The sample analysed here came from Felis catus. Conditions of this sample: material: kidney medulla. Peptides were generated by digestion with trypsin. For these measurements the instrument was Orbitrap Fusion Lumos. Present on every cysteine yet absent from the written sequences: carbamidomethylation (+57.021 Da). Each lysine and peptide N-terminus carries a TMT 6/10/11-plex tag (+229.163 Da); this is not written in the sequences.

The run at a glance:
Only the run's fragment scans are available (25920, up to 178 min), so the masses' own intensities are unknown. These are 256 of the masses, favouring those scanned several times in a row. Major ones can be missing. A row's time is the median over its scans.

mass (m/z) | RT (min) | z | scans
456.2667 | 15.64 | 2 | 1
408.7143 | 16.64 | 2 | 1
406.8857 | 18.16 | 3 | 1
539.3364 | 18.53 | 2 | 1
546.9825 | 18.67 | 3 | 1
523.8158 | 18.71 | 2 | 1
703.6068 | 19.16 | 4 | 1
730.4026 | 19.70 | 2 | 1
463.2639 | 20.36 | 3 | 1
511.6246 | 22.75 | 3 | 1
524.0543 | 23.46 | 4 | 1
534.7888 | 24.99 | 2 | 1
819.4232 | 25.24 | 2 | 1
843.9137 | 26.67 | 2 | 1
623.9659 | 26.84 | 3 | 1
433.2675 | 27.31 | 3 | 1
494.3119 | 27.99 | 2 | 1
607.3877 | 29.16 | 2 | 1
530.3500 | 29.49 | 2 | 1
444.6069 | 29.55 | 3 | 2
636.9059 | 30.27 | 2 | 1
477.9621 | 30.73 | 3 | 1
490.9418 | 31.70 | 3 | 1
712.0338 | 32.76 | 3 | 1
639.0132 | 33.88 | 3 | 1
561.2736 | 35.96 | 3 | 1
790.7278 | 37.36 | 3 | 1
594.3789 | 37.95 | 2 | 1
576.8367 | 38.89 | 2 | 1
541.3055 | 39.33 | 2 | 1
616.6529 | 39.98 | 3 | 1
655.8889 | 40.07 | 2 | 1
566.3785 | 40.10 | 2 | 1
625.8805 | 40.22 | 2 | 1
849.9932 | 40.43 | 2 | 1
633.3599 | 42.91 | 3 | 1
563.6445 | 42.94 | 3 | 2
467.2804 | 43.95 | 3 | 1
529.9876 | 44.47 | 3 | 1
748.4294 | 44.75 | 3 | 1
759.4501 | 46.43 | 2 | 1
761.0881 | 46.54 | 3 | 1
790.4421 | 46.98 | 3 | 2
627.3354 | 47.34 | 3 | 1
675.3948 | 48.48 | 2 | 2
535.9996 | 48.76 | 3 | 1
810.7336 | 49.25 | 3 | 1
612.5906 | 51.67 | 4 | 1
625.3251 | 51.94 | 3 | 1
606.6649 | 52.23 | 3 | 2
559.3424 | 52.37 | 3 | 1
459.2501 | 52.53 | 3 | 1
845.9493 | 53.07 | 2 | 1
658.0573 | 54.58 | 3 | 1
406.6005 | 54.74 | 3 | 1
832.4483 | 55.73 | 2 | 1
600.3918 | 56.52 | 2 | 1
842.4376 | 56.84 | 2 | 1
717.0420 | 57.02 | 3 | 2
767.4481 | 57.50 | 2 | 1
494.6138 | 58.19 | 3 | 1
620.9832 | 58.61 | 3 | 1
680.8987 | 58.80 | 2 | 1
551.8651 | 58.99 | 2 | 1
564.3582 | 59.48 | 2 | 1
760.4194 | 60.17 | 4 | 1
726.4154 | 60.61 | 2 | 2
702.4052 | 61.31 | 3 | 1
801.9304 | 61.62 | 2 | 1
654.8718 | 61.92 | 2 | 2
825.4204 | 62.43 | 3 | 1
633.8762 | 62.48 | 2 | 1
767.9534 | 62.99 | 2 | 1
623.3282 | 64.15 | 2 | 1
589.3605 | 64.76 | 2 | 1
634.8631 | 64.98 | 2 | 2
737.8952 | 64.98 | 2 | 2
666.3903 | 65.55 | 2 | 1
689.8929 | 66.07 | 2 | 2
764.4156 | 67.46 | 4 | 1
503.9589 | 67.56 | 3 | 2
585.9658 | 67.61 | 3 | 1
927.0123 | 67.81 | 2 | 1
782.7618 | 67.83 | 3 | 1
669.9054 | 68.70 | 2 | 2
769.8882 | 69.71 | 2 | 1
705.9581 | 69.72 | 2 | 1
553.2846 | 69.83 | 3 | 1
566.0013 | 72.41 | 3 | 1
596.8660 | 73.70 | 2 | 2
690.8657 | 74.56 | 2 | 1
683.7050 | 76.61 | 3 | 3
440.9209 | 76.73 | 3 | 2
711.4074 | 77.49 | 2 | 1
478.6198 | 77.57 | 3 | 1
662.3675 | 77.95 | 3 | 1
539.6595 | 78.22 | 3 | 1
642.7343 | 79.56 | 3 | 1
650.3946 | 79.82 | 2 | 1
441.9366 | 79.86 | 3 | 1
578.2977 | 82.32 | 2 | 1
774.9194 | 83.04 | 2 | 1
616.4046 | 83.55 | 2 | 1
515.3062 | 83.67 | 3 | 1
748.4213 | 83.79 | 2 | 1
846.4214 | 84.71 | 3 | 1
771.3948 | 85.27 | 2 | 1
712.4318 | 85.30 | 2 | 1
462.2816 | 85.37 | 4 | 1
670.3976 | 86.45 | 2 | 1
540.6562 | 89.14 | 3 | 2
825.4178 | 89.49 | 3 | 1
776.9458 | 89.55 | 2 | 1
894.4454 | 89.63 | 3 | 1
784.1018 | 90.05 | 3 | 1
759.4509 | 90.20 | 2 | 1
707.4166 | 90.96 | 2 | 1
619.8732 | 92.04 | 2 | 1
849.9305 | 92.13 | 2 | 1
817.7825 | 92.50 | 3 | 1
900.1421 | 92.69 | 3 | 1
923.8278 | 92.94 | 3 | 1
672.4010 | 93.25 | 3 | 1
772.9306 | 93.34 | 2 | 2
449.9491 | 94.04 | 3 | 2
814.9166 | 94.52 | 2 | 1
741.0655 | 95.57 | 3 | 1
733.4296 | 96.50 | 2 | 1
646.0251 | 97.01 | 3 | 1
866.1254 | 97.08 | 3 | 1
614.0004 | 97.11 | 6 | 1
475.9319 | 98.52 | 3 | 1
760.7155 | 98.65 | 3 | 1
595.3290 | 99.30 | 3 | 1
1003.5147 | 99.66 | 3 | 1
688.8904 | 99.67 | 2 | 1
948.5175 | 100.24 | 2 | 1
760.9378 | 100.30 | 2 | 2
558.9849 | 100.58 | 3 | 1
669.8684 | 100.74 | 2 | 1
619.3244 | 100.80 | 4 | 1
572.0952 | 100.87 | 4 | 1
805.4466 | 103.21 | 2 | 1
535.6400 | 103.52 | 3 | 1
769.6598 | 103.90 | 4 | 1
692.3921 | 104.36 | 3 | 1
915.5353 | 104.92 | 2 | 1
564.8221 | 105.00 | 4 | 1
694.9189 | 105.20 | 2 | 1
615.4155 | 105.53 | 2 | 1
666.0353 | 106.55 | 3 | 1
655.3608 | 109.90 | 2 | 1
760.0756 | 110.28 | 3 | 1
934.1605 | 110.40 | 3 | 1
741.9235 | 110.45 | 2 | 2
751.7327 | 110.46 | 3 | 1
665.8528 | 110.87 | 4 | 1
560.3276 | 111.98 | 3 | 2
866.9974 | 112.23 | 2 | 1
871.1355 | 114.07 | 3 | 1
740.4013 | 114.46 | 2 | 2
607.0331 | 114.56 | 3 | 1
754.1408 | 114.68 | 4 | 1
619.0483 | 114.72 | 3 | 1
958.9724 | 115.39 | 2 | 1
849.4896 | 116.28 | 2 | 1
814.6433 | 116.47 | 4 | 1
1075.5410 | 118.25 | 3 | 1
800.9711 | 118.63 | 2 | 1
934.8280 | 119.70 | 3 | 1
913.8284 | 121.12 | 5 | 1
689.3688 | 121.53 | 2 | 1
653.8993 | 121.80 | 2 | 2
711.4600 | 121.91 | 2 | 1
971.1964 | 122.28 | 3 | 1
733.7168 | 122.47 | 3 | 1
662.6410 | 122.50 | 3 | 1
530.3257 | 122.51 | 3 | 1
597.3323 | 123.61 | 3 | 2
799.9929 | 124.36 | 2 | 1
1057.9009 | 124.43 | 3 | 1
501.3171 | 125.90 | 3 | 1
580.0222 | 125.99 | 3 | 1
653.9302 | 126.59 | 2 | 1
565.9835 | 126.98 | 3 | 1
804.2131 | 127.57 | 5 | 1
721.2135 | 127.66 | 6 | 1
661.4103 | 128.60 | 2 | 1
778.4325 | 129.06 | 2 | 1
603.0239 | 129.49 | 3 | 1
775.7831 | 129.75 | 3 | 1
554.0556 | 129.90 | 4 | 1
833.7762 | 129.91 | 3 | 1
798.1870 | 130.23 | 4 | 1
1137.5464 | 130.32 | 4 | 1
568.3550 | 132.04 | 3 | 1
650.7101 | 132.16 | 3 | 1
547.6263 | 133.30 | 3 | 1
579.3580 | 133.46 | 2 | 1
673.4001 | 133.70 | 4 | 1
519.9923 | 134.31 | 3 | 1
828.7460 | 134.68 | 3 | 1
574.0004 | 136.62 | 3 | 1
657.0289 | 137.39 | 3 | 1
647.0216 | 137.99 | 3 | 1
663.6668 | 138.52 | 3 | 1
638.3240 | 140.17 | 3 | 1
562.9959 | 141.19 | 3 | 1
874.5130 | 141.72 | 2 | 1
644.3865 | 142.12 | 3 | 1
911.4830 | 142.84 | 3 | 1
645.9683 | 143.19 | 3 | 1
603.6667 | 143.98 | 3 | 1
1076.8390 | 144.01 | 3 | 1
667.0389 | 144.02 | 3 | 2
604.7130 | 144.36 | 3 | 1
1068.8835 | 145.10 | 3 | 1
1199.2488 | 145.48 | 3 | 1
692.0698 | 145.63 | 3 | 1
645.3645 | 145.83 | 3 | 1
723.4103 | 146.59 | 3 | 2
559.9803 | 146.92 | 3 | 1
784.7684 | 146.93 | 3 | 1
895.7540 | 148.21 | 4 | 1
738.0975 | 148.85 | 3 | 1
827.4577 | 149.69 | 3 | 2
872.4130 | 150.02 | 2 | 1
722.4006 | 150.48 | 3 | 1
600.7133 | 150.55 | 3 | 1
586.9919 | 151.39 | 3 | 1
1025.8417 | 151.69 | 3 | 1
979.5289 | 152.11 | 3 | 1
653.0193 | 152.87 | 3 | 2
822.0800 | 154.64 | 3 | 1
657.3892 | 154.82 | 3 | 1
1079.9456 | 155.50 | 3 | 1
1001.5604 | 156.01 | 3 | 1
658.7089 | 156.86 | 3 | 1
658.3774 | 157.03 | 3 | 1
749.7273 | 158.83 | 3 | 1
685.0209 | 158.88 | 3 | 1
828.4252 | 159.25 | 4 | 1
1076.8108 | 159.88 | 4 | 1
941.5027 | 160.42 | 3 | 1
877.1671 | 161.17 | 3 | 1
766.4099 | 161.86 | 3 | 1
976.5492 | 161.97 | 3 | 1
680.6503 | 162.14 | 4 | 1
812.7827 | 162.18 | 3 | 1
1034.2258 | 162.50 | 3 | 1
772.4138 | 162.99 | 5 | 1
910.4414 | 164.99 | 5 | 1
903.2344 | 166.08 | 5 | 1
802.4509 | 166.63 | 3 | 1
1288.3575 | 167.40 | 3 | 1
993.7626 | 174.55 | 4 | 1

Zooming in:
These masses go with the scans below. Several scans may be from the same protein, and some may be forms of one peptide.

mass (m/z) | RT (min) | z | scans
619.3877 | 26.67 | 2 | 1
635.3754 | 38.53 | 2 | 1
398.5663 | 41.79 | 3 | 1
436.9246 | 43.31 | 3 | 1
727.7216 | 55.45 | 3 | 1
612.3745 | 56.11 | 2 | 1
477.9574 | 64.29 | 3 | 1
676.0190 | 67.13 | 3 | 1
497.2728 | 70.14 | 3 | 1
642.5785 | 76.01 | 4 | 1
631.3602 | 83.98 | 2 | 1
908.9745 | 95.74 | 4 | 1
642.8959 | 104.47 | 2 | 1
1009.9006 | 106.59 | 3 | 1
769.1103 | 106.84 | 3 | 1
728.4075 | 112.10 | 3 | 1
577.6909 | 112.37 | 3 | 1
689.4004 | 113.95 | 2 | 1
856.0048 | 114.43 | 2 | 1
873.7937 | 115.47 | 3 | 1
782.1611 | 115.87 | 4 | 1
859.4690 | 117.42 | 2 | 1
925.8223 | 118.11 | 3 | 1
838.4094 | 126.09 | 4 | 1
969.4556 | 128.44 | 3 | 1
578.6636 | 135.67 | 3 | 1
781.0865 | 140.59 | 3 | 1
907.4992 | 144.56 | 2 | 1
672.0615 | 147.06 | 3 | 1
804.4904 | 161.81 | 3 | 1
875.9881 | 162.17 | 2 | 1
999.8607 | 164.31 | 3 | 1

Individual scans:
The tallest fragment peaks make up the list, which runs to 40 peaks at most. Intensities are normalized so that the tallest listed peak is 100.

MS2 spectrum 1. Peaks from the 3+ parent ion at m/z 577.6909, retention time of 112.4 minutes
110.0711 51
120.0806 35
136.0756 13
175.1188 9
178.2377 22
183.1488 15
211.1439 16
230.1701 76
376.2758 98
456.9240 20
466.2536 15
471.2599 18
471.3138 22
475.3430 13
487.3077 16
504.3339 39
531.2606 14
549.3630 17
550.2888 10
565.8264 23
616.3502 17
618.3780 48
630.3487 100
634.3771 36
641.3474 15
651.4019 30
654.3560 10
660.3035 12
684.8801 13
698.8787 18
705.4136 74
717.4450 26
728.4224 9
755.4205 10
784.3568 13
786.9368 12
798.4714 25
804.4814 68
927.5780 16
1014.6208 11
First choice: LQYAVPIVNQK (confidence 0.99)
Identified fragments: 376.2758 y1+, 504.3339 y2+, 618.3780 y3+, 717.4450 y4+, 927.5780 y6+, 471.3138 b2+, 634.3771 b3+, 705.4136 b4+, 804.4814 b5+, 1014.6208 b7+, 487.3077 y2-NH3+, 183.1488 internal-PI-CO, 211.1439 internal-PI, 136.0756 imm(Y), 230.1701 intact tag

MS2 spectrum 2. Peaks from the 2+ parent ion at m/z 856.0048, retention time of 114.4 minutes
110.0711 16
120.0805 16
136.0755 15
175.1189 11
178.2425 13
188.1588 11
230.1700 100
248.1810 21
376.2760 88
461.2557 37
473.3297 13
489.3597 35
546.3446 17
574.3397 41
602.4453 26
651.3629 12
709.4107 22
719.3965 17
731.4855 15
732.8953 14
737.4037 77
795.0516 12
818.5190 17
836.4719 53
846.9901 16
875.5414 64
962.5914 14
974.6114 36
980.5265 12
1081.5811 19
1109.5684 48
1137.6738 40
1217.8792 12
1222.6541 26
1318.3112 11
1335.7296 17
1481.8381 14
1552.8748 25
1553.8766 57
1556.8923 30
First choice: GSSLYVGSELLK (confidence 0.99)
Identified fragments: 376.2760 y1+, 489.3597 y2+, 602.4453 y3+, 731.4855 y4+, 818.5190 y5+, 875.5414 y6+, 974.6114 y7+, 1137.6738 y8+, 461.2557 b3+, 574.3397 b4+, 737.4037 b5+, 836.4719 b6+, 980.5265 b8+, 1109.5684 b9+, 1222.6541 b10+, 1335.7296 b11+, 719.3965 b5-H2O+, 546.3446 a4+, 709.4107 a5+, 136.0755 imm(Y), 230.1700 intact tag

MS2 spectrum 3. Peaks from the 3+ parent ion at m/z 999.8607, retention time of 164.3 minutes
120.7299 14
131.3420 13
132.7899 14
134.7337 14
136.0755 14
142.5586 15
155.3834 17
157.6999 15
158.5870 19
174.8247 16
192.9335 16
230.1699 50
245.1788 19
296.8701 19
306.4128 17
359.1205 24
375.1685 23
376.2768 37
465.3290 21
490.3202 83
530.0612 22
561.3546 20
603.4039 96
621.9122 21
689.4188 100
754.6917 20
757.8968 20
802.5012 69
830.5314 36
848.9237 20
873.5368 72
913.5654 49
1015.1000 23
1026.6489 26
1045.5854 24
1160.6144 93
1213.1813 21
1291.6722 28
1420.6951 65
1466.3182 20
First choice: LFAQLAGDDMEVSATELM[Oxidation]NILNK (confidence 0.99)
Identified fragments: 376.2768 y1+, 603.4039 y3+, 830.5314 y5+, 490.3202 b2+, 561.3546 b3+, 689.4188 b4+, 802.5012 b5+, 873.5368 b6+, 1045.5854 b8+, 1160.6144 b9+, 1291.6722 b10+, 1420.6951 b11+, 913.5654 y6-CH4SO+, 1026.6489 y7-CH4SO+, 359.1205 internal-AGDD, 375.1685 internal-LM[Oxidation]N, 230.1699 intact tag

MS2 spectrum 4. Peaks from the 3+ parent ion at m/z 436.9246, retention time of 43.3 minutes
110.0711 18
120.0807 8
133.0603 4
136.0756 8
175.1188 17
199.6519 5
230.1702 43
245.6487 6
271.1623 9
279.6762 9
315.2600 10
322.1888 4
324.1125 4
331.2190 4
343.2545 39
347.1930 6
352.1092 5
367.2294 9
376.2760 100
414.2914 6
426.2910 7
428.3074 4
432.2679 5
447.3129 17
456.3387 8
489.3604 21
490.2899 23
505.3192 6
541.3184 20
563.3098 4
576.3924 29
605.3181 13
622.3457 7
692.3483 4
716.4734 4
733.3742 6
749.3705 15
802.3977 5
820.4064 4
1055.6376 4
First choice: LM[Oxidation]DQSLK (confidence 0.99)
Identified fragments: 376.2760 y1+, 489.3604 y2+, 576.3924 y3+, 343.2545 b1+, 490.2899 b2+, 605.3181 b3+, 733.3742 b4+, 820.4064 b5+, 426.2910 b2-CH4SO+, 541.3184 b3-CH4SO+, 802.3977 b5-H2O+, 315.2600 a1+, 230.1702 intact tag

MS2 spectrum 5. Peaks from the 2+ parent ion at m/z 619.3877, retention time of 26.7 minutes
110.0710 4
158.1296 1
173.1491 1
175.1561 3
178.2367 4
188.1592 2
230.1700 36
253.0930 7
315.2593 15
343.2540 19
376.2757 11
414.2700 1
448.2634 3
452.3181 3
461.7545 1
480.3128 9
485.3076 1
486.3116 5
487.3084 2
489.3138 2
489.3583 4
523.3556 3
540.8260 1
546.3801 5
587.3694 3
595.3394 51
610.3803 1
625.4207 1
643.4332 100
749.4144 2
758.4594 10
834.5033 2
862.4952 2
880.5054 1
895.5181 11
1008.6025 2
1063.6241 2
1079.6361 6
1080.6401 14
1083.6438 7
First choice: LHDAVPK (confidence 0.50)
Identified fragments: 376.2757 y1+, 643.4332 y4+, 758.4594 y5+, 895.5181 y6+, 448.2634 y6++, 343.2540 b1+, 480.3128 b2+, 595.3394 b3+, 862.4952 b6+, 625.4207 y4-H2O+, 315.2593 a1+, 452.3181 a2+, 834.5033 a6+, 610.3803 p-H2O++, 253.0930 internal-HD, 110.0710 imm(H), 230.1700 intact tag

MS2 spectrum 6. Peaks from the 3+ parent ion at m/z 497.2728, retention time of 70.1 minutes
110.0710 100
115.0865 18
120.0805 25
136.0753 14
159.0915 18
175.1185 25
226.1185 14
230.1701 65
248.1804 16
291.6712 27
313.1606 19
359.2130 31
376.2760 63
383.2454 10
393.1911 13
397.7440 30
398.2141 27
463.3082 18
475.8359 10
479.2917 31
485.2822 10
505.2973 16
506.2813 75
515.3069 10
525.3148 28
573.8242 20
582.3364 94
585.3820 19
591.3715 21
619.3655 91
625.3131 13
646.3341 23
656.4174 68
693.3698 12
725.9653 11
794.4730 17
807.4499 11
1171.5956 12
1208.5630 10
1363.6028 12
First choice: EFLPQGPVAM[Oxidation]R (confidence 0.99)
Identified fragments: 175.1185 y1+, 393.1911 y3+, 646.3341 y6+, 359.2130 b1+, 506.2813 b2+, 619.3655 b3+, 525.3148 y5-CH4SO+, 582.3364 y6-CH4SO+, 807.4499 y8-CH4SO+, 591.3715 a3+, 120.0805 imm(F), 230.1701 intact tag

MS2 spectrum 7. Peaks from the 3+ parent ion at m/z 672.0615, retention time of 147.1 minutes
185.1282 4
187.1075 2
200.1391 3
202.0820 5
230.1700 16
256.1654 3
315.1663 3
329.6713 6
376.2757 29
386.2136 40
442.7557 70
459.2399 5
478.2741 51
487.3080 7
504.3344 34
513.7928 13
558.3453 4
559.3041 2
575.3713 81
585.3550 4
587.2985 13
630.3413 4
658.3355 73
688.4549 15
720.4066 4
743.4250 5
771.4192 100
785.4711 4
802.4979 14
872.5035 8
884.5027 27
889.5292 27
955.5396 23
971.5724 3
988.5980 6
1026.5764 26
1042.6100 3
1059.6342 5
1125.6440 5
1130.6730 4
First choice: NDGAAILAAVSNIAQK (confidence 0.99)
Identified fragments: 376.2757 y1+, 504.3344 y2+, 575.3713 y3+, 688.4549 y4+, 802.4979 y5+, 889.5292 y6+, 988.5980 y7+, 1059.6342 y8+, 1130.6730 y9+, 459.2399 b2+, 587.2985 b4+, 658.3355 b5+, 771.4192 b6+, 884.5027 b7+, 955.5396 b8+, 1026.5764 b9+, 1125.6440 b10+, 487.3080 y2-NH3+, 558.3453 y3-NH3+, 785.4711 y5-NH3+, 872.5035 y6-NH3+, 971.5724 y7-NH3+, 1042.6100 y8-NH3+, 559.3041 a4+, 630.3413 a5+, 743.4250 a6+, 185.1282 internal-AI, 187.1075 internal-VS, 202.0820 internal-SN, 256.1654 internal-AAI, 315.1663 internal-SNI, 230.1700 intact tag

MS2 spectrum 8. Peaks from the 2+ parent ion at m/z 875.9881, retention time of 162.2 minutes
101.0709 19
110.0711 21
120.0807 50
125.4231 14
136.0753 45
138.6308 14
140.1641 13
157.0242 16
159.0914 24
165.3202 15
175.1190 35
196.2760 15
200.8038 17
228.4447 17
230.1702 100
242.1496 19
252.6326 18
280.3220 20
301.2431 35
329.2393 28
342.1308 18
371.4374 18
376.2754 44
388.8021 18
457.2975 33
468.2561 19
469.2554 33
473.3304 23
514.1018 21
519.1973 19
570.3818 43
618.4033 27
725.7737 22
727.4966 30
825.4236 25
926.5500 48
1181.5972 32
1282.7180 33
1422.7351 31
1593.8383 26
First choice: VQLLQDLQDFFR (confidence 0.99)
Identified fragments: 175.1190 y1+, 469.2554 y3+, 825.4236 y6+, 1181.5972 y9+, 1422.7351 y11+, 329.2393 b1+, 457.2975 b2+, 570.3818 b3+, 926.5500 b6+, 1282.7180 b9+, 301.2431 a1+, 101.0709 imm(Q), 120.0807 imm(F), 230.1702 intact tag

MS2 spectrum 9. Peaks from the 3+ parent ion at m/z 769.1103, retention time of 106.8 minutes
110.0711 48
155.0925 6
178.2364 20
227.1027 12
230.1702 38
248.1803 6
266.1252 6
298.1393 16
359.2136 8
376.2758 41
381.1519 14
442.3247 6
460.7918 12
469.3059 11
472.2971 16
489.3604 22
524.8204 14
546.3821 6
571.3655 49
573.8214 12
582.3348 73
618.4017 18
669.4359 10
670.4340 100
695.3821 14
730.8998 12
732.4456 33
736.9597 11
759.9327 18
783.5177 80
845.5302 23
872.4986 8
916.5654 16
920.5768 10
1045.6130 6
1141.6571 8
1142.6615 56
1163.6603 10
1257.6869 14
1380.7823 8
First choice: EIVVIHQDPEALNEIK (confidence 0.99)
Identified fragments: 376.2758 y1+, 489.3604 y2+, 618.4017 y3+, 732.4456 y4+, 845.5302 y5+, 916.5654 y6+, 1045.6130 y7+, 1142.6615 y8+, 1257.6869 y9+, 359.2136 b1+, 472.2971 b2+, 571.3655 b3+, 670.4340 b4+, 783.5177 b5+, 920.5768 b6+, 460.7918 b6++, 524.8204 b7++, 1163.6603 b8+, 582.3348 b8++, 695.3821 b10++, 730.8998 b11++, 573.8214 b8-NH3++, 227.1027 internal-PE, 266.1252 internal-HQ, 298.1393 internal-PEA, 381.1519 internal-HQD, 110.0711 imm(H), 230.1702 intact tag

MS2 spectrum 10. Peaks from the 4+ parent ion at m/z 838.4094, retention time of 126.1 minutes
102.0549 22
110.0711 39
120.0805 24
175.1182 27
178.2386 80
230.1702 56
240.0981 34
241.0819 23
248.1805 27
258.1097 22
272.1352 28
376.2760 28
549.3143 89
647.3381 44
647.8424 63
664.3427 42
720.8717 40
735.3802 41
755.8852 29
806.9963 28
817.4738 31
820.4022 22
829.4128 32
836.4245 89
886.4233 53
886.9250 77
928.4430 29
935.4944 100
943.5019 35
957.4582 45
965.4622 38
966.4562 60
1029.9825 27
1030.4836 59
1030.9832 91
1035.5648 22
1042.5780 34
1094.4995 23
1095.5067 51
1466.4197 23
First choice: HVCLGFVHNFSEDTGEEQVVTADFINR as its M+1 isotope (confidence 0.99)
Identified fragments: 175.1182 y1+, 549.3143 y4+, 664.3427 y5+, 735.3802 y6+, 836.4245 y7+, 935.4944 y8+, 943.5019 b6+, 1042.5780 b7+, 647.3381 b9++, 720.8717 b10++, 886.4233 b13++, 965.4622 b15++, 1029.9825 b16++, 1094.4995 b17++, 272.1352 y2-NH3+, 755.8852 b11-NH3++, 820.4022 b12-NH3++, 928.4430 b14-NH3++, 240.0981 internal-EQ-H2O, 258.1097 internal-EQ, 102.0549 imm(E), 110.0711 imm(H), 120.0805 imm(F), 230.1702 intact tag, 647.8424 b9++ 13C, 886.9250 b13++ 13C, 1030.4836 b16++ 13C, 1030.9832 b16++ 13C2

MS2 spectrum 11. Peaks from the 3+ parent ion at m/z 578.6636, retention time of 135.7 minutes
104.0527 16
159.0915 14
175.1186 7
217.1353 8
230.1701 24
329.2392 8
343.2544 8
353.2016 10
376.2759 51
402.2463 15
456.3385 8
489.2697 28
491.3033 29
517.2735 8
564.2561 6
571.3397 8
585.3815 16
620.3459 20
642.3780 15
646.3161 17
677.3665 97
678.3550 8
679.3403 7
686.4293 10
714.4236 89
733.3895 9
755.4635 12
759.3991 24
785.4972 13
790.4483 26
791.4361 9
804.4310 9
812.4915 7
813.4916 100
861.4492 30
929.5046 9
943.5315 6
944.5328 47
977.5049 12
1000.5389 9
First choice: LIEEVMIGEDK (confidence 0.99)
Identified fragments: 376.2759 y1+, 491.3033 y2+, 620.3459 y3+, 677.3665 y4+, 790.4483 y5+, 343.2544 b1+, 456.3385 b2+, 585.3815 b3+, 714.4236 b4+, 813.4916 b5+, 944.5328 b6+, 686.4293 a4+, 785.4972 a5+, 104.0527 imm(M), 230.1701 intact tag
Probable co-eluting peptide: VNQAIWLLCTGAR (3+, m/z 577.66): 175.1186 y1+, 564.2561 y5+, 571.3397 b3+, 642.3780 b4+, 755.4635 b5+

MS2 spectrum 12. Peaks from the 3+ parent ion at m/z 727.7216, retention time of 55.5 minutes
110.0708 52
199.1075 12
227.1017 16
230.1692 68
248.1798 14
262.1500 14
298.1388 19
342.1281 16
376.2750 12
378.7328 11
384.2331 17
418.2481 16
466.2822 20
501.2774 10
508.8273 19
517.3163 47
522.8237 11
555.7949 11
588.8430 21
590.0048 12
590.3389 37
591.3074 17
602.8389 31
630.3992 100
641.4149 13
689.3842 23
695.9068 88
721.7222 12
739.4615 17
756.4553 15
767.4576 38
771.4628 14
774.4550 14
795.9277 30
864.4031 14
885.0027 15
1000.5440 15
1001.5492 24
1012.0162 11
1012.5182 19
First choice: KETNLCLSADISESR (confidence 0.90)
Identified fragments: 262.1500 y2+, 591.3074 y5+, 864.4031 y8+, 466.2822 b4++, 522.8237 b5++, 602.8389 b6++, 795.9277 b10++, 721.7222 p-H2O+++, 230.1692 intact tag

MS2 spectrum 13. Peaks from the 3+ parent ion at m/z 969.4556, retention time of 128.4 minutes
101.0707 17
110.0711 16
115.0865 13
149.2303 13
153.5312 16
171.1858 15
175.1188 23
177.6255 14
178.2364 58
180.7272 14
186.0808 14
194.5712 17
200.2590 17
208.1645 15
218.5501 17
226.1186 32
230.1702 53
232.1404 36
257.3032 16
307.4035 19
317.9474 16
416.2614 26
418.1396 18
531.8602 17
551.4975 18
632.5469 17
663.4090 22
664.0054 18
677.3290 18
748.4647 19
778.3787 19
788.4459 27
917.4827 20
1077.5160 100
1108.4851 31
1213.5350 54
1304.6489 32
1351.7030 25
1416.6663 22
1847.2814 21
First choice: WTCTSSSSSPQYNICEQMIQIR as its M+1 isotope (confidence 0.90)
Identified fragments: 175.1188 y1+, 416.2614 y3+, 788.4459 y6+, 917.4827 y7+, 1077.5160 y8+, 1304.6489 y10+, 677.3290 b3+, 778.3787 b4+, 1213.5350 b9+, 1108.4851 b8-H2O+, 418.1396 internal-CEQ, 101.0707 imm(Q), 230.1702 intact tag

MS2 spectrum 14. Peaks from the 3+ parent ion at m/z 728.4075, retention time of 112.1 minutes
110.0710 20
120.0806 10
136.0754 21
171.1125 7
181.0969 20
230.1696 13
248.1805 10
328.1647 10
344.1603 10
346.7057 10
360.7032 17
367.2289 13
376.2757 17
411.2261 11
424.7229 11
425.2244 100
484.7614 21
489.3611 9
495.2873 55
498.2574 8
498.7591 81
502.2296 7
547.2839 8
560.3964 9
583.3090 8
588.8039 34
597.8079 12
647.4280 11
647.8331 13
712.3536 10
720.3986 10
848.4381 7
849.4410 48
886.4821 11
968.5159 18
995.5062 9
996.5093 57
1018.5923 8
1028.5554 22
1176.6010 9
First choice: AQSLQEAAHEELSALK (confidence 0.99)
Identified fragments: 376.2757 y1+, 489.3611 y2+, 560.3964 y3+, 647.4280 y4+, 1018.5923 y7+, 886.4821 b6+, 1028.5554 b8+, 583.3090 b9++, 647.8331 b10++, 712.3536 b11++, 110.0710 imm(H), 230.1696 intact tag

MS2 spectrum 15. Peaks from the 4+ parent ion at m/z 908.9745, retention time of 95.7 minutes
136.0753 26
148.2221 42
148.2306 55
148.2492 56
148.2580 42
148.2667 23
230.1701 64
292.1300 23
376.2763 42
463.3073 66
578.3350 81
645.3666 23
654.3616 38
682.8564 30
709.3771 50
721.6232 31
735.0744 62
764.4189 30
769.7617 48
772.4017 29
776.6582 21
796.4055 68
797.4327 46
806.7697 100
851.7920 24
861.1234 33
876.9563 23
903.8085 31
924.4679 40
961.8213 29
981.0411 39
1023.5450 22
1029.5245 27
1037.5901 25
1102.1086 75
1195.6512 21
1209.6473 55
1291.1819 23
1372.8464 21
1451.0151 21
First choice: TGEEDKKINEELESQYQQSMDSK (confidence 0.99)
Identified fragments: 376.2763 y1+, 463.3073 y2+, 578.3350 y3+, 709.3771 y4+, 796.4055 y5+, 924.4679 y6+, 981.0411 b11++, 654.3616 b11+++, 1037.5901 b12++, 1102.1086 b13++, 735.0744 b13+++, 1209.6473 b15++, 806.7697 b15+++, 1291.1819 b16++, 861.1234 b16+++, 903.8085 b17+++, 292.1300 internal-QY, 136.0753 imm(Y), 230.1701 intact tag

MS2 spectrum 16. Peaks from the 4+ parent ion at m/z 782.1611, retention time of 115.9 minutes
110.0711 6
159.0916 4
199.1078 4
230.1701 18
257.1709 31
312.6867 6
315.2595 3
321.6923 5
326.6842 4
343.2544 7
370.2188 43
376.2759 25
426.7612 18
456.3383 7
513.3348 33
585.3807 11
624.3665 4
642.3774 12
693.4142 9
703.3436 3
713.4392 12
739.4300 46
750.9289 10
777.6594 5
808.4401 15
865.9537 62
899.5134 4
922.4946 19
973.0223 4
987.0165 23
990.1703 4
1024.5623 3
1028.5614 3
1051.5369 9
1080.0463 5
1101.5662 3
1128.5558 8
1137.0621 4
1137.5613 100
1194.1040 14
First choice: LLEQWEKDDDIEEGDLPEHK (confidence 0.99)
Identified fragments: 376.2759 y1+, 513.3348 y2+, 257.1709 y2++, 642.3774 y3+, 321.6923 y3++, 739.4300 y4+, 370.2188 y4++, 426.7612 y5++, 1024.5623 y7+, 343.2544 b1+, 456.3383 b2+, 585.3807 b3+, 713.4392 b4+, 899.5134 b5+, 1028.5614 b6+, 693.4142 b7++, 750.9289 b8++, 808.4401 b9++, 865.9537 b10++, 922.4946 b11++, 987.0165 b12++, 1051.5369 b13++, 1080.0463 b14++, 1137.5613 b15++, 1194.1040 b16++, 624.3665 y3-H2O+, 312.6867 y3-H2O++, 1128.5558 b15-H2O++, 315.2595 a1+, 777.6594 p-H2O++++, 703.3436 internal-KDDD, 110.0711 imm(H), 159.0916 imm(W), 230.1701 intact tag

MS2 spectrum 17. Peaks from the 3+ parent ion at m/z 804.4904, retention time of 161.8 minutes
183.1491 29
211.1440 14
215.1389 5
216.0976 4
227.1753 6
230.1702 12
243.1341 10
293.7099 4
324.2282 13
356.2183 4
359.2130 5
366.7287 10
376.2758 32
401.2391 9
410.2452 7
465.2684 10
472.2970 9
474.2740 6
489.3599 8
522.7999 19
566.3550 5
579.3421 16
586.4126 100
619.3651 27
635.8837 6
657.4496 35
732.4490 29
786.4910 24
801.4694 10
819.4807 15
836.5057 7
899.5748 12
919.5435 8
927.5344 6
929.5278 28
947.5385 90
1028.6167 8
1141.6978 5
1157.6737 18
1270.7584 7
First choice: EIFLSQPILLELEAPLK (confidence 0.99)
Identified fragments: 376.2758 y1+, 489.3599 y2+, 586.4126 y3+, 293.7099 y3++, 657.4496 y4+, 786.4910 y5+, 899.5748 y6+, 1028.6167 y7+, 1141.6978 y8+, 359.2130 b1+, 472.2970 b2+, 619.3651 b3+, 732.4490 b4+, 819.4807 b5+, 947.5385 b6+, 1157.6737 b8+, 1270.7584 b9+, 801.4694 b5-H2O+, 929.5278 b6-H2O+, 919.5435 a6+, 183.1491 internal-PI-CO, 211.1440 internal-PI, 215.1389 internal-LE-CO, 216.0976 internal-SQ, 227.1753 internal-IL, 243.1341 internal-LE, 324.2282 internal-PIL, 356.2183 internal-LLE, 566.3550 internal-PILLE, 230.1702 intact tag

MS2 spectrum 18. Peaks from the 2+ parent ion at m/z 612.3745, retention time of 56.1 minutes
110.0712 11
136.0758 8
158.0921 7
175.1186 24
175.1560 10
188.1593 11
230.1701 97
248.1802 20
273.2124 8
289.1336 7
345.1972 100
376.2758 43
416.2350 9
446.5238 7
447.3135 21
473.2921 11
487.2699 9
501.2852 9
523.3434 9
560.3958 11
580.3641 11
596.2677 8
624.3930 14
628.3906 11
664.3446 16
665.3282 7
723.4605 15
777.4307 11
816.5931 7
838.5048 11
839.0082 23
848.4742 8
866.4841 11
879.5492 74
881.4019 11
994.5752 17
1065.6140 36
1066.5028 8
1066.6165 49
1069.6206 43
First choice: AAEYIAK (confidence 0.60)
Identified fragments: 376.2758 y1+, 447.3135 y2+, 560.3958 y3+, 723.4605 y4+, 501.2852 b3+, 664.3446 b4+, 777.4307 b5+, 848.4742 b6+, 273.2124 a1+, 473.2921 a3+, 136.0758 imm(Y), 230.1701 intact tag

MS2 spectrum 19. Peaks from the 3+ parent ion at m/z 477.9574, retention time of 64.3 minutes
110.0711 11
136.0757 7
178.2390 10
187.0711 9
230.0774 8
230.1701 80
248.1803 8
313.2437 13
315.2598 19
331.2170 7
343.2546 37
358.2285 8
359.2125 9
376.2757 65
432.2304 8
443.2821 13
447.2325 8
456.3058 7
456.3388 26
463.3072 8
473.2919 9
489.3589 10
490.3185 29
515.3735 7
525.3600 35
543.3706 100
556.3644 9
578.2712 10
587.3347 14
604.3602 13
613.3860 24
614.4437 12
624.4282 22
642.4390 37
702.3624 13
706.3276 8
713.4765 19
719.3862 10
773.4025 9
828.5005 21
First choice: ILSVADNNK (confidence 0.99)
Identified fragments: 376.2757 y1+, 490.3185 y2+, 604.3602 y3+, 719.3862 y4+, 343.2546 b1+, 456.3388 b2+, 543.3706 b3+, 642.4390 b4+, 713.4765 b5+, 828.5005 b6+, 473.2919 y2-NH3+, 587.3347 y3-NH3+, 702.3624 y4-NH3+, 773.4025 y5-NH3+, 525.3600 b3-H2O+, 624.4282 b4-H2O+, 315.2598 a1+, 515.3735 a3+, 614.4437 a4+, 187.0711 internal-AD, 230.0774 internal-DN, 230.1701 intact tag

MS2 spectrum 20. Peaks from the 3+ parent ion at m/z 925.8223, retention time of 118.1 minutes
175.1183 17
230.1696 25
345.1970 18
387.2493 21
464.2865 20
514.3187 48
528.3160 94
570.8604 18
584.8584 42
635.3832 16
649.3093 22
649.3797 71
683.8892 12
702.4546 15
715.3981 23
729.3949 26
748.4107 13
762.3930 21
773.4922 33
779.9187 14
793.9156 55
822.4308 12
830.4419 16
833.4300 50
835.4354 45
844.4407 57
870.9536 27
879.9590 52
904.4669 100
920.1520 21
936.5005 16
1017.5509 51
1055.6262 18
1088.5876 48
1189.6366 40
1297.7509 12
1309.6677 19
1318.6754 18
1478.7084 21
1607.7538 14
First choice: DKAPGQLECETAIAALNSCLR (confidence 0.99)
Identified fragments: 175.1183 y1+, 649.3093 y5+, 762.3930 y6+, 833.4300 y7+, 904.4669 y8+, 1017.5509 y9+, 1088.5876 y10+, 1189.6366 y11+, 1318.6754 y12+, 1478.7084 y13+, 1607.7538 y14+, 345.1970 b1+, 702.4546 b2+, 773.4922 b3+, 387.2493 b3++, 464.2865 b5++, 1055.6262 b6+, 528.3160 b6++, 584.8584 b7++, 1297.7509 b8+, 649.3797 b8++, 729.3949 b9++, 793.9156 b10++, 844.4407 b11++, 879.9590 b12++, 936.5005 b13++, 835.4354 b11-H2O++, 870.9536 b12-H2O++, 920.1520 p-NH3+++, 230.1696 intact tag

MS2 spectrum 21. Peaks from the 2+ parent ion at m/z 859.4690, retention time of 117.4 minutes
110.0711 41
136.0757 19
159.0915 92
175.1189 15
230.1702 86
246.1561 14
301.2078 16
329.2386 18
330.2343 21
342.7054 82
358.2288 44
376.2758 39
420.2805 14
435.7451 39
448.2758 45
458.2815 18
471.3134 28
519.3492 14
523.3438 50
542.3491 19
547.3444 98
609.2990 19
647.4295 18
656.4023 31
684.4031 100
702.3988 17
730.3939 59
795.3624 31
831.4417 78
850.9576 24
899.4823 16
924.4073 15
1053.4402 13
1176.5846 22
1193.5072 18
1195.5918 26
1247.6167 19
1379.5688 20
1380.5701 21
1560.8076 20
First choice: QLANYNFDFK (confidence 0.99)
Identified fragments: 376.2758 y1+, 523.3438 y2+, 899.4823 y5+, 1176.5846 y7+, 1247.6167 y8+, 358.2288 b1+, 471.3134 b2+, 542.3491 b3+, 1195.5918 b8+, 330.2343 a1+, 850.9576 p-NH3++, 136.0757 imm(Y), 230.1702 intact tag

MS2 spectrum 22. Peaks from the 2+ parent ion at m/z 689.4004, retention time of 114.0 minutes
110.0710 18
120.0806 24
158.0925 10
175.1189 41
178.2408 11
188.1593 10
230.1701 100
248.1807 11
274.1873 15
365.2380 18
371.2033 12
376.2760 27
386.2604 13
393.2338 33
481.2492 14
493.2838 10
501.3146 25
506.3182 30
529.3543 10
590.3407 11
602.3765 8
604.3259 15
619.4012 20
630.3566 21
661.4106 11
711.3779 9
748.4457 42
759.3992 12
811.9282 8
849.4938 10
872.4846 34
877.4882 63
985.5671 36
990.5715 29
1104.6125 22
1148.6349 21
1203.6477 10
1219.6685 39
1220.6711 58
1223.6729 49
First choice: YIIEELNVR (confidence 0.99)
Identified fragments: 175.1189 y1+, 274.1873 y2+, 501.3146 y4+, 630.3566 y5+, 759.3992 y6+, 872.4846 y7+, 985.5671 y8+, 493.2838 y8++, 393.2338 b1+, 506.3182 b2+, 619.4012 b3+, 748.4457 b4+, 877.4882 b5+, 990.5715 b6+, 1104.6125 b7+, 158.0925 y1-NH3+, 371.2033 y3-NH3+, 365.2380 a1+, 849.4938 a5+, 230.1701 intact tag

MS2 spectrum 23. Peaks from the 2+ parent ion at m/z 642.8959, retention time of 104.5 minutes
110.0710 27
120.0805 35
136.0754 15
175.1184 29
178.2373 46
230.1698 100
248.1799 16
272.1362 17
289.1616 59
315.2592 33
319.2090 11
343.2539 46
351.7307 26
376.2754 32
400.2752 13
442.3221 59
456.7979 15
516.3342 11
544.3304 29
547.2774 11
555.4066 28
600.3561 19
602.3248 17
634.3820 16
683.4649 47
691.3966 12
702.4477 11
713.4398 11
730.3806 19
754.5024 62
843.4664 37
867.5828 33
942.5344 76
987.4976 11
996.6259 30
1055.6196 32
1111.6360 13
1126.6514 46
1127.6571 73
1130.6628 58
First choice: LVIQALENR (confidence 0.99)
Identified fragments: 175.1184 y1+, 289.1616 y2+, 602.3248 y5+, 730.3806 y6+, 843.4664 y7+, 942.5344 y8+, 343.2539 b1+, 442.3221 b2+, 555.4066 b3+, 683.4649 b4+, 754.5024 b5+, 867.5828 b6+, 996.6259 b7+, 272.1362 y2-NH3+, 315.2592 a1+, 634.3820 p-NH3++, 230.1698 intact tag

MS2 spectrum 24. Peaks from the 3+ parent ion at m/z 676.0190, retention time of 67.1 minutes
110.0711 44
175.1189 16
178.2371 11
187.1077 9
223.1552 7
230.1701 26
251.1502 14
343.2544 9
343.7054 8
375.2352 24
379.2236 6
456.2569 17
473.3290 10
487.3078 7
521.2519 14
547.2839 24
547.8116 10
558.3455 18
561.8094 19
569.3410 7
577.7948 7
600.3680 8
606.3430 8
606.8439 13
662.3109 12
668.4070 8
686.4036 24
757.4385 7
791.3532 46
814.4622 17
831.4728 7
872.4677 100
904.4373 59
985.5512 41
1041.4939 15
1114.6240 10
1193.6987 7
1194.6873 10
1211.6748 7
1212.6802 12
First choice: LSGAQADLHIEDGDSIR (confidence 0.99)
Identified fragments: 175.1189 y1+, 375.2352 y3+, 547.2839 y5+, 662.3109 y6+, 791.3532 y7+, 904.4373 y8+, 1041.4939 y9+, 521.2519 y9++, 577.7948 y10++, 343.2544 b1+, 487.3078 b3+, 558.3455 b4+, 686.4036 b5+, 757.4385 b6+, 872.4677 b7+, 985.5512 b8+, 561.8094 b9++, 223.1552 internal-LH-CO, 251.1502 internal-LH, 110.0711 imm(H), 230.1701 intact tag

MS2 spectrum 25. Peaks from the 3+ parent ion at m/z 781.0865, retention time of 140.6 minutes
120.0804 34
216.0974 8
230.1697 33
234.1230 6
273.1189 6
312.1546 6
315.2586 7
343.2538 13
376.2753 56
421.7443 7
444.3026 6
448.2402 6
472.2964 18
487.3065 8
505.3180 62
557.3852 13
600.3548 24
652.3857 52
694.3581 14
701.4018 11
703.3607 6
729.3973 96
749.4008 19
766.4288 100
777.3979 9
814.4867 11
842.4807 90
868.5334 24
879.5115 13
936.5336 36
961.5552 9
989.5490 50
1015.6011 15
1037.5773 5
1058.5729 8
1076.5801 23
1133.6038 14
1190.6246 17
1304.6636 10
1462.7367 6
First choice: LEQELFSGGNTGINFEK (confidence 0.99)
Identified fragments: 376.2753 y1+, 505.3180 y2+, 652.3857 y3+, 766.4288 y4+, 879.5115 y5+, 936.5336 y6+, 1037.5773 y7+, 343.2538 b1+, 472.2964 b2+, 600.3548 b3+, 729.3973 b4+, 842.4807 b5+, 989.5490 b6+, 1076.5801 b7+, 1133.6038 b8+, 1190.6246 b9+, 1304.6636 b10+, 1462.7367 b12+, 487.3065 y2-H2O+, 749.4008 y4-NH3+, 1058.5729 b7-H2O+, 315.2586 a1+, 444.3026 a2+, 701.4018 a4+, 814.4867 a5+, 961.5552 a6+, 216.0974 internal-NT, 273.1189 internal-GNT, 120.0804 imm(F), 230.1697 intact tag

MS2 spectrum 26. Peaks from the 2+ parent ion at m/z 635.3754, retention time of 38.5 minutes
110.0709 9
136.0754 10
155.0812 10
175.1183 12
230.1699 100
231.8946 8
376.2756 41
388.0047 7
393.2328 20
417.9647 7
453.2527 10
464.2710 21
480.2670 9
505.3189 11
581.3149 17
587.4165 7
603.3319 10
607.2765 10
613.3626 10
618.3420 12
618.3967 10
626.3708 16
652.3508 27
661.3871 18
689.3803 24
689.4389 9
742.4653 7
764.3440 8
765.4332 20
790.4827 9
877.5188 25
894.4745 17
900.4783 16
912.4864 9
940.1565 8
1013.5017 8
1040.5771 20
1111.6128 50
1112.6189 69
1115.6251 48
First choice: YSTALEK (confidence 0.99)
Identified fragments: 376.2756 y1+, 505.3189 y2+, 618.3967 y3+, 689.4389 y4+, 790.4827 y5+, 877.5188 y6+, 393.2328 b1+, 480.2670 b2+, 581.3149 b3+, 652.3508 b4+, 765.4332 b5+, 894.4745 b6+, 626.3708 p-H2O++, 136.0754 imm(Y), 230.1699 intact tag

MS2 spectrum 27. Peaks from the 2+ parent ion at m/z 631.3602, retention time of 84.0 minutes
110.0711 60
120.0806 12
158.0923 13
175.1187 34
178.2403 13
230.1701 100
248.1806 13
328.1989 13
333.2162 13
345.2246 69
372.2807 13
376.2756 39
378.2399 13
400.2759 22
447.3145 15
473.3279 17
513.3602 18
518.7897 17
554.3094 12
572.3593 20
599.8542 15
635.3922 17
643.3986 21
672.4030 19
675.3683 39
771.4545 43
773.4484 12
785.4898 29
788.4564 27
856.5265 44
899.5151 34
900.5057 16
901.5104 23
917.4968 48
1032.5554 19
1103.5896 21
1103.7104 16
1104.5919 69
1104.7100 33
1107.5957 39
First choice: MQSVIELGR (confidence 0.99)
Identified fragments: 175.1187 y1+, 345.2246 y3+, 773.4484 y7+, 901.5104 y8+, 675.3683 b4+, 788.4564 b5+, 917.4968 b6+, 158.0923 y1-NH3+, 328.1989 y3-NH3+, 333.2162 a1+, 230.1701 intact tag

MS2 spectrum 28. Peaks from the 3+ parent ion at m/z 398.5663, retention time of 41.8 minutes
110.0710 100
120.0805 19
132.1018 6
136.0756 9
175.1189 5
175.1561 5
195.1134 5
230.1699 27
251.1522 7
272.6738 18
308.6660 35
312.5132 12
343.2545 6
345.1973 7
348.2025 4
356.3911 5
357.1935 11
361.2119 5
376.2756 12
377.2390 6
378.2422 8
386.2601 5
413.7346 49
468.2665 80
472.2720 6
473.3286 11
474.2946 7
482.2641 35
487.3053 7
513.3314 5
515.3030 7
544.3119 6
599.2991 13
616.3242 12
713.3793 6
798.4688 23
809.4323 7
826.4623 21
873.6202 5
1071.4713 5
First choice: DRDPLHVI (confidence 0.99)
Identified fragments: 132.1018 y1+, 345.1973 b1+, 251.1522 b2++, 616.3242 b3+, 308.6660 b3++, 713.3793 b4+, 357.1935 b4++, 826.4623 b5+, 413.7346 b5++, 482.2641 b6++, 599.2991 b3-NH3+, 809.4323 b5-NH3+, 798.4688 a5+, 348.2025 internal-PLH, 110.0710 imm(H), 230.1699 intact tag

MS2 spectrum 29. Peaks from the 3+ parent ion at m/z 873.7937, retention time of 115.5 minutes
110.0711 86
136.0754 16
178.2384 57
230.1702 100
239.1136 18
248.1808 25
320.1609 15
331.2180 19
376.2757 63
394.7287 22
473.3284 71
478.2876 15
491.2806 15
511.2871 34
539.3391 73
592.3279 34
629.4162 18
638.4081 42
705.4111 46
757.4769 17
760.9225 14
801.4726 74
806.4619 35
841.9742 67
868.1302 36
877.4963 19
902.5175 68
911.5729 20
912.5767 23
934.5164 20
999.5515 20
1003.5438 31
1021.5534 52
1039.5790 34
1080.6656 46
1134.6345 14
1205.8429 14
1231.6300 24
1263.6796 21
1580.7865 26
First choice: TFNLTAGSLESTEHTYVYK (confidence 0.99)
Identified fragments: 376.2757 y1+, 539.3391 y2+, 638.4081 y3+, 801.4726 y4+, 902.5175 y5+, 1039.5790 y6+, 331.2180 b1+, 478.2876 b2+, 592.3279 b3+, 705.4111 b4+, 806.4619 b5+, 877.4963 b6+, 934.5164 b7+, 1021.5534 b8+, 1134.6345 b9+, 1263.6796 b10+, 1580.7865 b13+, 511.2871 y6-H2O++, 1003.5438 b8-H2O+, 239.1136 internal-HT, 110.0711 imm(H), 136.0754 imm(Y), 230.1702 intact tag

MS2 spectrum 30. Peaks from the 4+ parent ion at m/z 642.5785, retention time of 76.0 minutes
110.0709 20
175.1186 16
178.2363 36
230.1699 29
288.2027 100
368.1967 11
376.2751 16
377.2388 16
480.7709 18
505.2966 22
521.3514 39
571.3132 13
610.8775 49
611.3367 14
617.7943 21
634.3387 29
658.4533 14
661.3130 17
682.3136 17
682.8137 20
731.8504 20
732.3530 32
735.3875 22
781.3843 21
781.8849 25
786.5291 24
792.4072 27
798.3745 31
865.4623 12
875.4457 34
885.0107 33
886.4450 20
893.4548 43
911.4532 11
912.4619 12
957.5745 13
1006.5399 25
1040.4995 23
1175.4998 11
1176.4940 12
First choice: FQETGTIVVEGHELHEEDIR (confidence 0.99)
Identified fragments: 175.1186 y1+, 288.2027 y2+, 661.3130 y5+, 798.3745 y6+, 911.4532 y7+, 1040.4995 y8+, 617.7943 y10++, 682.3136 y11++, 731.8504 y12++, 781.3843 y13++, 377.2388 b1+, 505.2966 b2+, 634.3387 b3+, 735.3875 b4+, 792.4072 b5+, 893.4548 b6+, 1006.5399 b7+, 875.4457 b6-H2O+, 865.4623 a6+, 110.0709 imm(H), 230.1699 intact tag, 682.8137 y11++ 13C, 732.3530 y12++ 13C, 781.8849 y13++ 13C, 912.4619 y7+ 13C

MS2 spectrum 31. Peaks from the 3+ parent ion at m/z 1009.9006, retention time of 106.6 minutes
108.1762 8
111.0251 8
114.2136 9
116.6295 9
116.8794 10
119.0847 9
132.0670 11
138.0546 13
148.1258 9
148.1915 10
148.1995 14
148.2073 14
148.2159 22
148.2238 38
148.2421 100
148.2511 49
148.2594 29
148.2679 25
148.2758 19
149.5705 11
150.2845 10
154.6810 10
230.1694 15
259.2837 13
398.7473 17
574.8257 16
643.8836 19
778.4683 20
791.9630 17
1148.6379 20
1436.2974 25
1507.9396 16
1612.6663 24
First choice: EQSGLSPKPSLPEAPPVTSPPLAGGR (confidence 0.60)
Identified fragments: 1148.6379 y12+, 574.8257 y12++, 791.9630 b11++, 230.1694 intact tag

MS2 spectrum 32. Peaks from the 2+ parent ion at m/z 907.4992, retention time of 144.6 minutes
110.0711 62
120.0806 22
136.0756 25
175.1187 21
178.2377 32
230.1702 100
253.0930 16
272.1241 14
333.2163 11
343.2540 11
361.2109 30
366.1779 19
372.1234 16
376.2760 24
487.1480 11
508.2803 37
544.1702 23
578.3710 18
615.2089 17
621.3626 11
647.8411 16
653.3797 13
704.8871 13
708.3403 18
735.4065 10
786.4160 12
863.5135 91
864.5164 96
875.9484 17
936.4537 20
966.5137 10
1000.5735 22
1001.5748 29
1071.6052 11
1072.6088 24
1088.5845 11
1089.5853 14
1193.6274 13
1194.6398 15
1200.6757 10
First choice: MFIGGLSWDTTK (confidence 0.99)
Identified fragments: 376.2760 y1+, 578.3710 y3+, 966.5137 y6+, 1193.6274 y9+, 361.2109 b1+, 508.2803 b2+, 621.3626 b3+, 735.4065 b5+, 333.2163 a1+, 120.0806 imm(F), 230.1702 intact tag, 1194.6398 y9+ 13C

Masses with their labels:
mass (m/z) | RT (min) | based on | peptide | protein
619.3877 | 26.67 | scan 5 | LHDAVPK (uncertain) | -
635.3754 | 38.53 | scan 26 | YSTALEK | SART3
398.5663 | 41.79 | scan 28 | DRDPLHVI | NIF3L1
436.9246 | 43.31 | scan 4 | LM[Oxidation]DQSLK | TPM3
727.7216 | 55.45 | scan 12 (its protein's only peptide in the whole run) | KETNLCLSADISESR | UMPS (rests on one peptide)
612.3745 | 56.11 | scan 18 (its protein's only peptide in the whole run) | AAEYIAK (uncertain) | CHN1, if the peptide is right (rests on one peptide)
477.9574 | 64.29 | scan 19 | ILSVADNNK | PLS1
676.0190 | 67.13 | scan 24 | LSGAQADLHIEDGDSIR | ETHE1
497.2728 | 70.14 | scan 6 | EFLPQGPVAM[Oxidation]R | AUH
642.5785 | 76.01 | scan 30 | FQETGTIVVEGHELHEEDIR | IARS1
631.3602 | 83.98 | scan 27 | MQSVIELGR | IARS1
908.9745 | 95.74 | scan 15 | TGEEDKKINEELESQYQQSMDSK | C11orf58
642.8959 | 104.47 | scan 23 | LVIQALENR | NIF3L1
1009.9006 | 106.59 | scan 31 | EQSGLSPKPSLPEAPPVTSPPLAGGR (uncertain) | COL18A1, if the peptide is right
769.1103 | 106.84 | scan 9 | EIVVIHQDPEALNEIK | IARS1
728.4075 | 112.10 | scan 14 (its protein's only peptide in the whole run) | AQSLQEAAHEELSALK | FYCO1 (rests on one peptide)
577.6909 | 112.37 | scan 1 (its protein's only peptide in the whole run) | LQYAVPIVNQK | KIF13B (rests on one peptide)
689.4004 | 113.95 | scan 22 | YIIEELNVR | IARS1
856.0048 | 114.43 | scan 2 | GSSLYVGSELLK | UBA7
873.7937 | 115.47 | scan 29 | TFNLTAGSLESTEHTYVYK | PDXDC1
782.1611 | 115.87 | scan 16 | LLEQWEKDDDIEEGDLPEHK | MESD
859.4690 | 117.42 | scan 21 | QLANYNFDFK | ABHD16A
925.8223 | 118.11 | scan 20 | DKAPGQLECETAIAALNSCLR | TLN1
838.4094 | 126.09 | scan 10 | HVCLGFVHNFSEDTGEEQVVTADFINR as its M+1 isotope | PDPR
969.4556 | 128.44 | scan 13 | WTCTSSSSSPQYNICEQMIQIR as its M+1 isotope | CYFIP1
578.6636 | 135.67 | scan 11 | LIEEVMIGEDK | CCT2
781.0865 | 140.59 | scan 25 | LEQELFSGGNTGINFEK | DDX3X
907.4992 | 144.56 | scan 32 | MFIGGLSWDTTK | HNRNPD
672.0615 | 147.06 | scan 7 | NDGAAILAAVSNIAQK | NDUFS1
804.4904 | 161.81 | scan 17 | EIFLSQPILLELEAPLK | PPP1CB
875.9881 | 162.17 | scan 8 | VQLLQDLQDFFR | SRGAP1
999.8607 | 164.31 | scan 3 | LFAQLAGDDMEVSATELM[Oxidation]NILNK | PCYOX1

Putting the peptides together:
- Scans 9, 22, 27 and 30: 4 peptides of isoleucine--tRNA ligase (IARS1, A0ABI7X2A0). These scans cover residues 865-873, 889-904, 909-917 and 967-986 of its 1302 residues.
- Scans 23 and 28: 2 peptides of NIF3-like protein 1 (NIF3L1, A0ABI7ZZB8). These scans cover residues 111-119 and 369-376 of its 376 residues.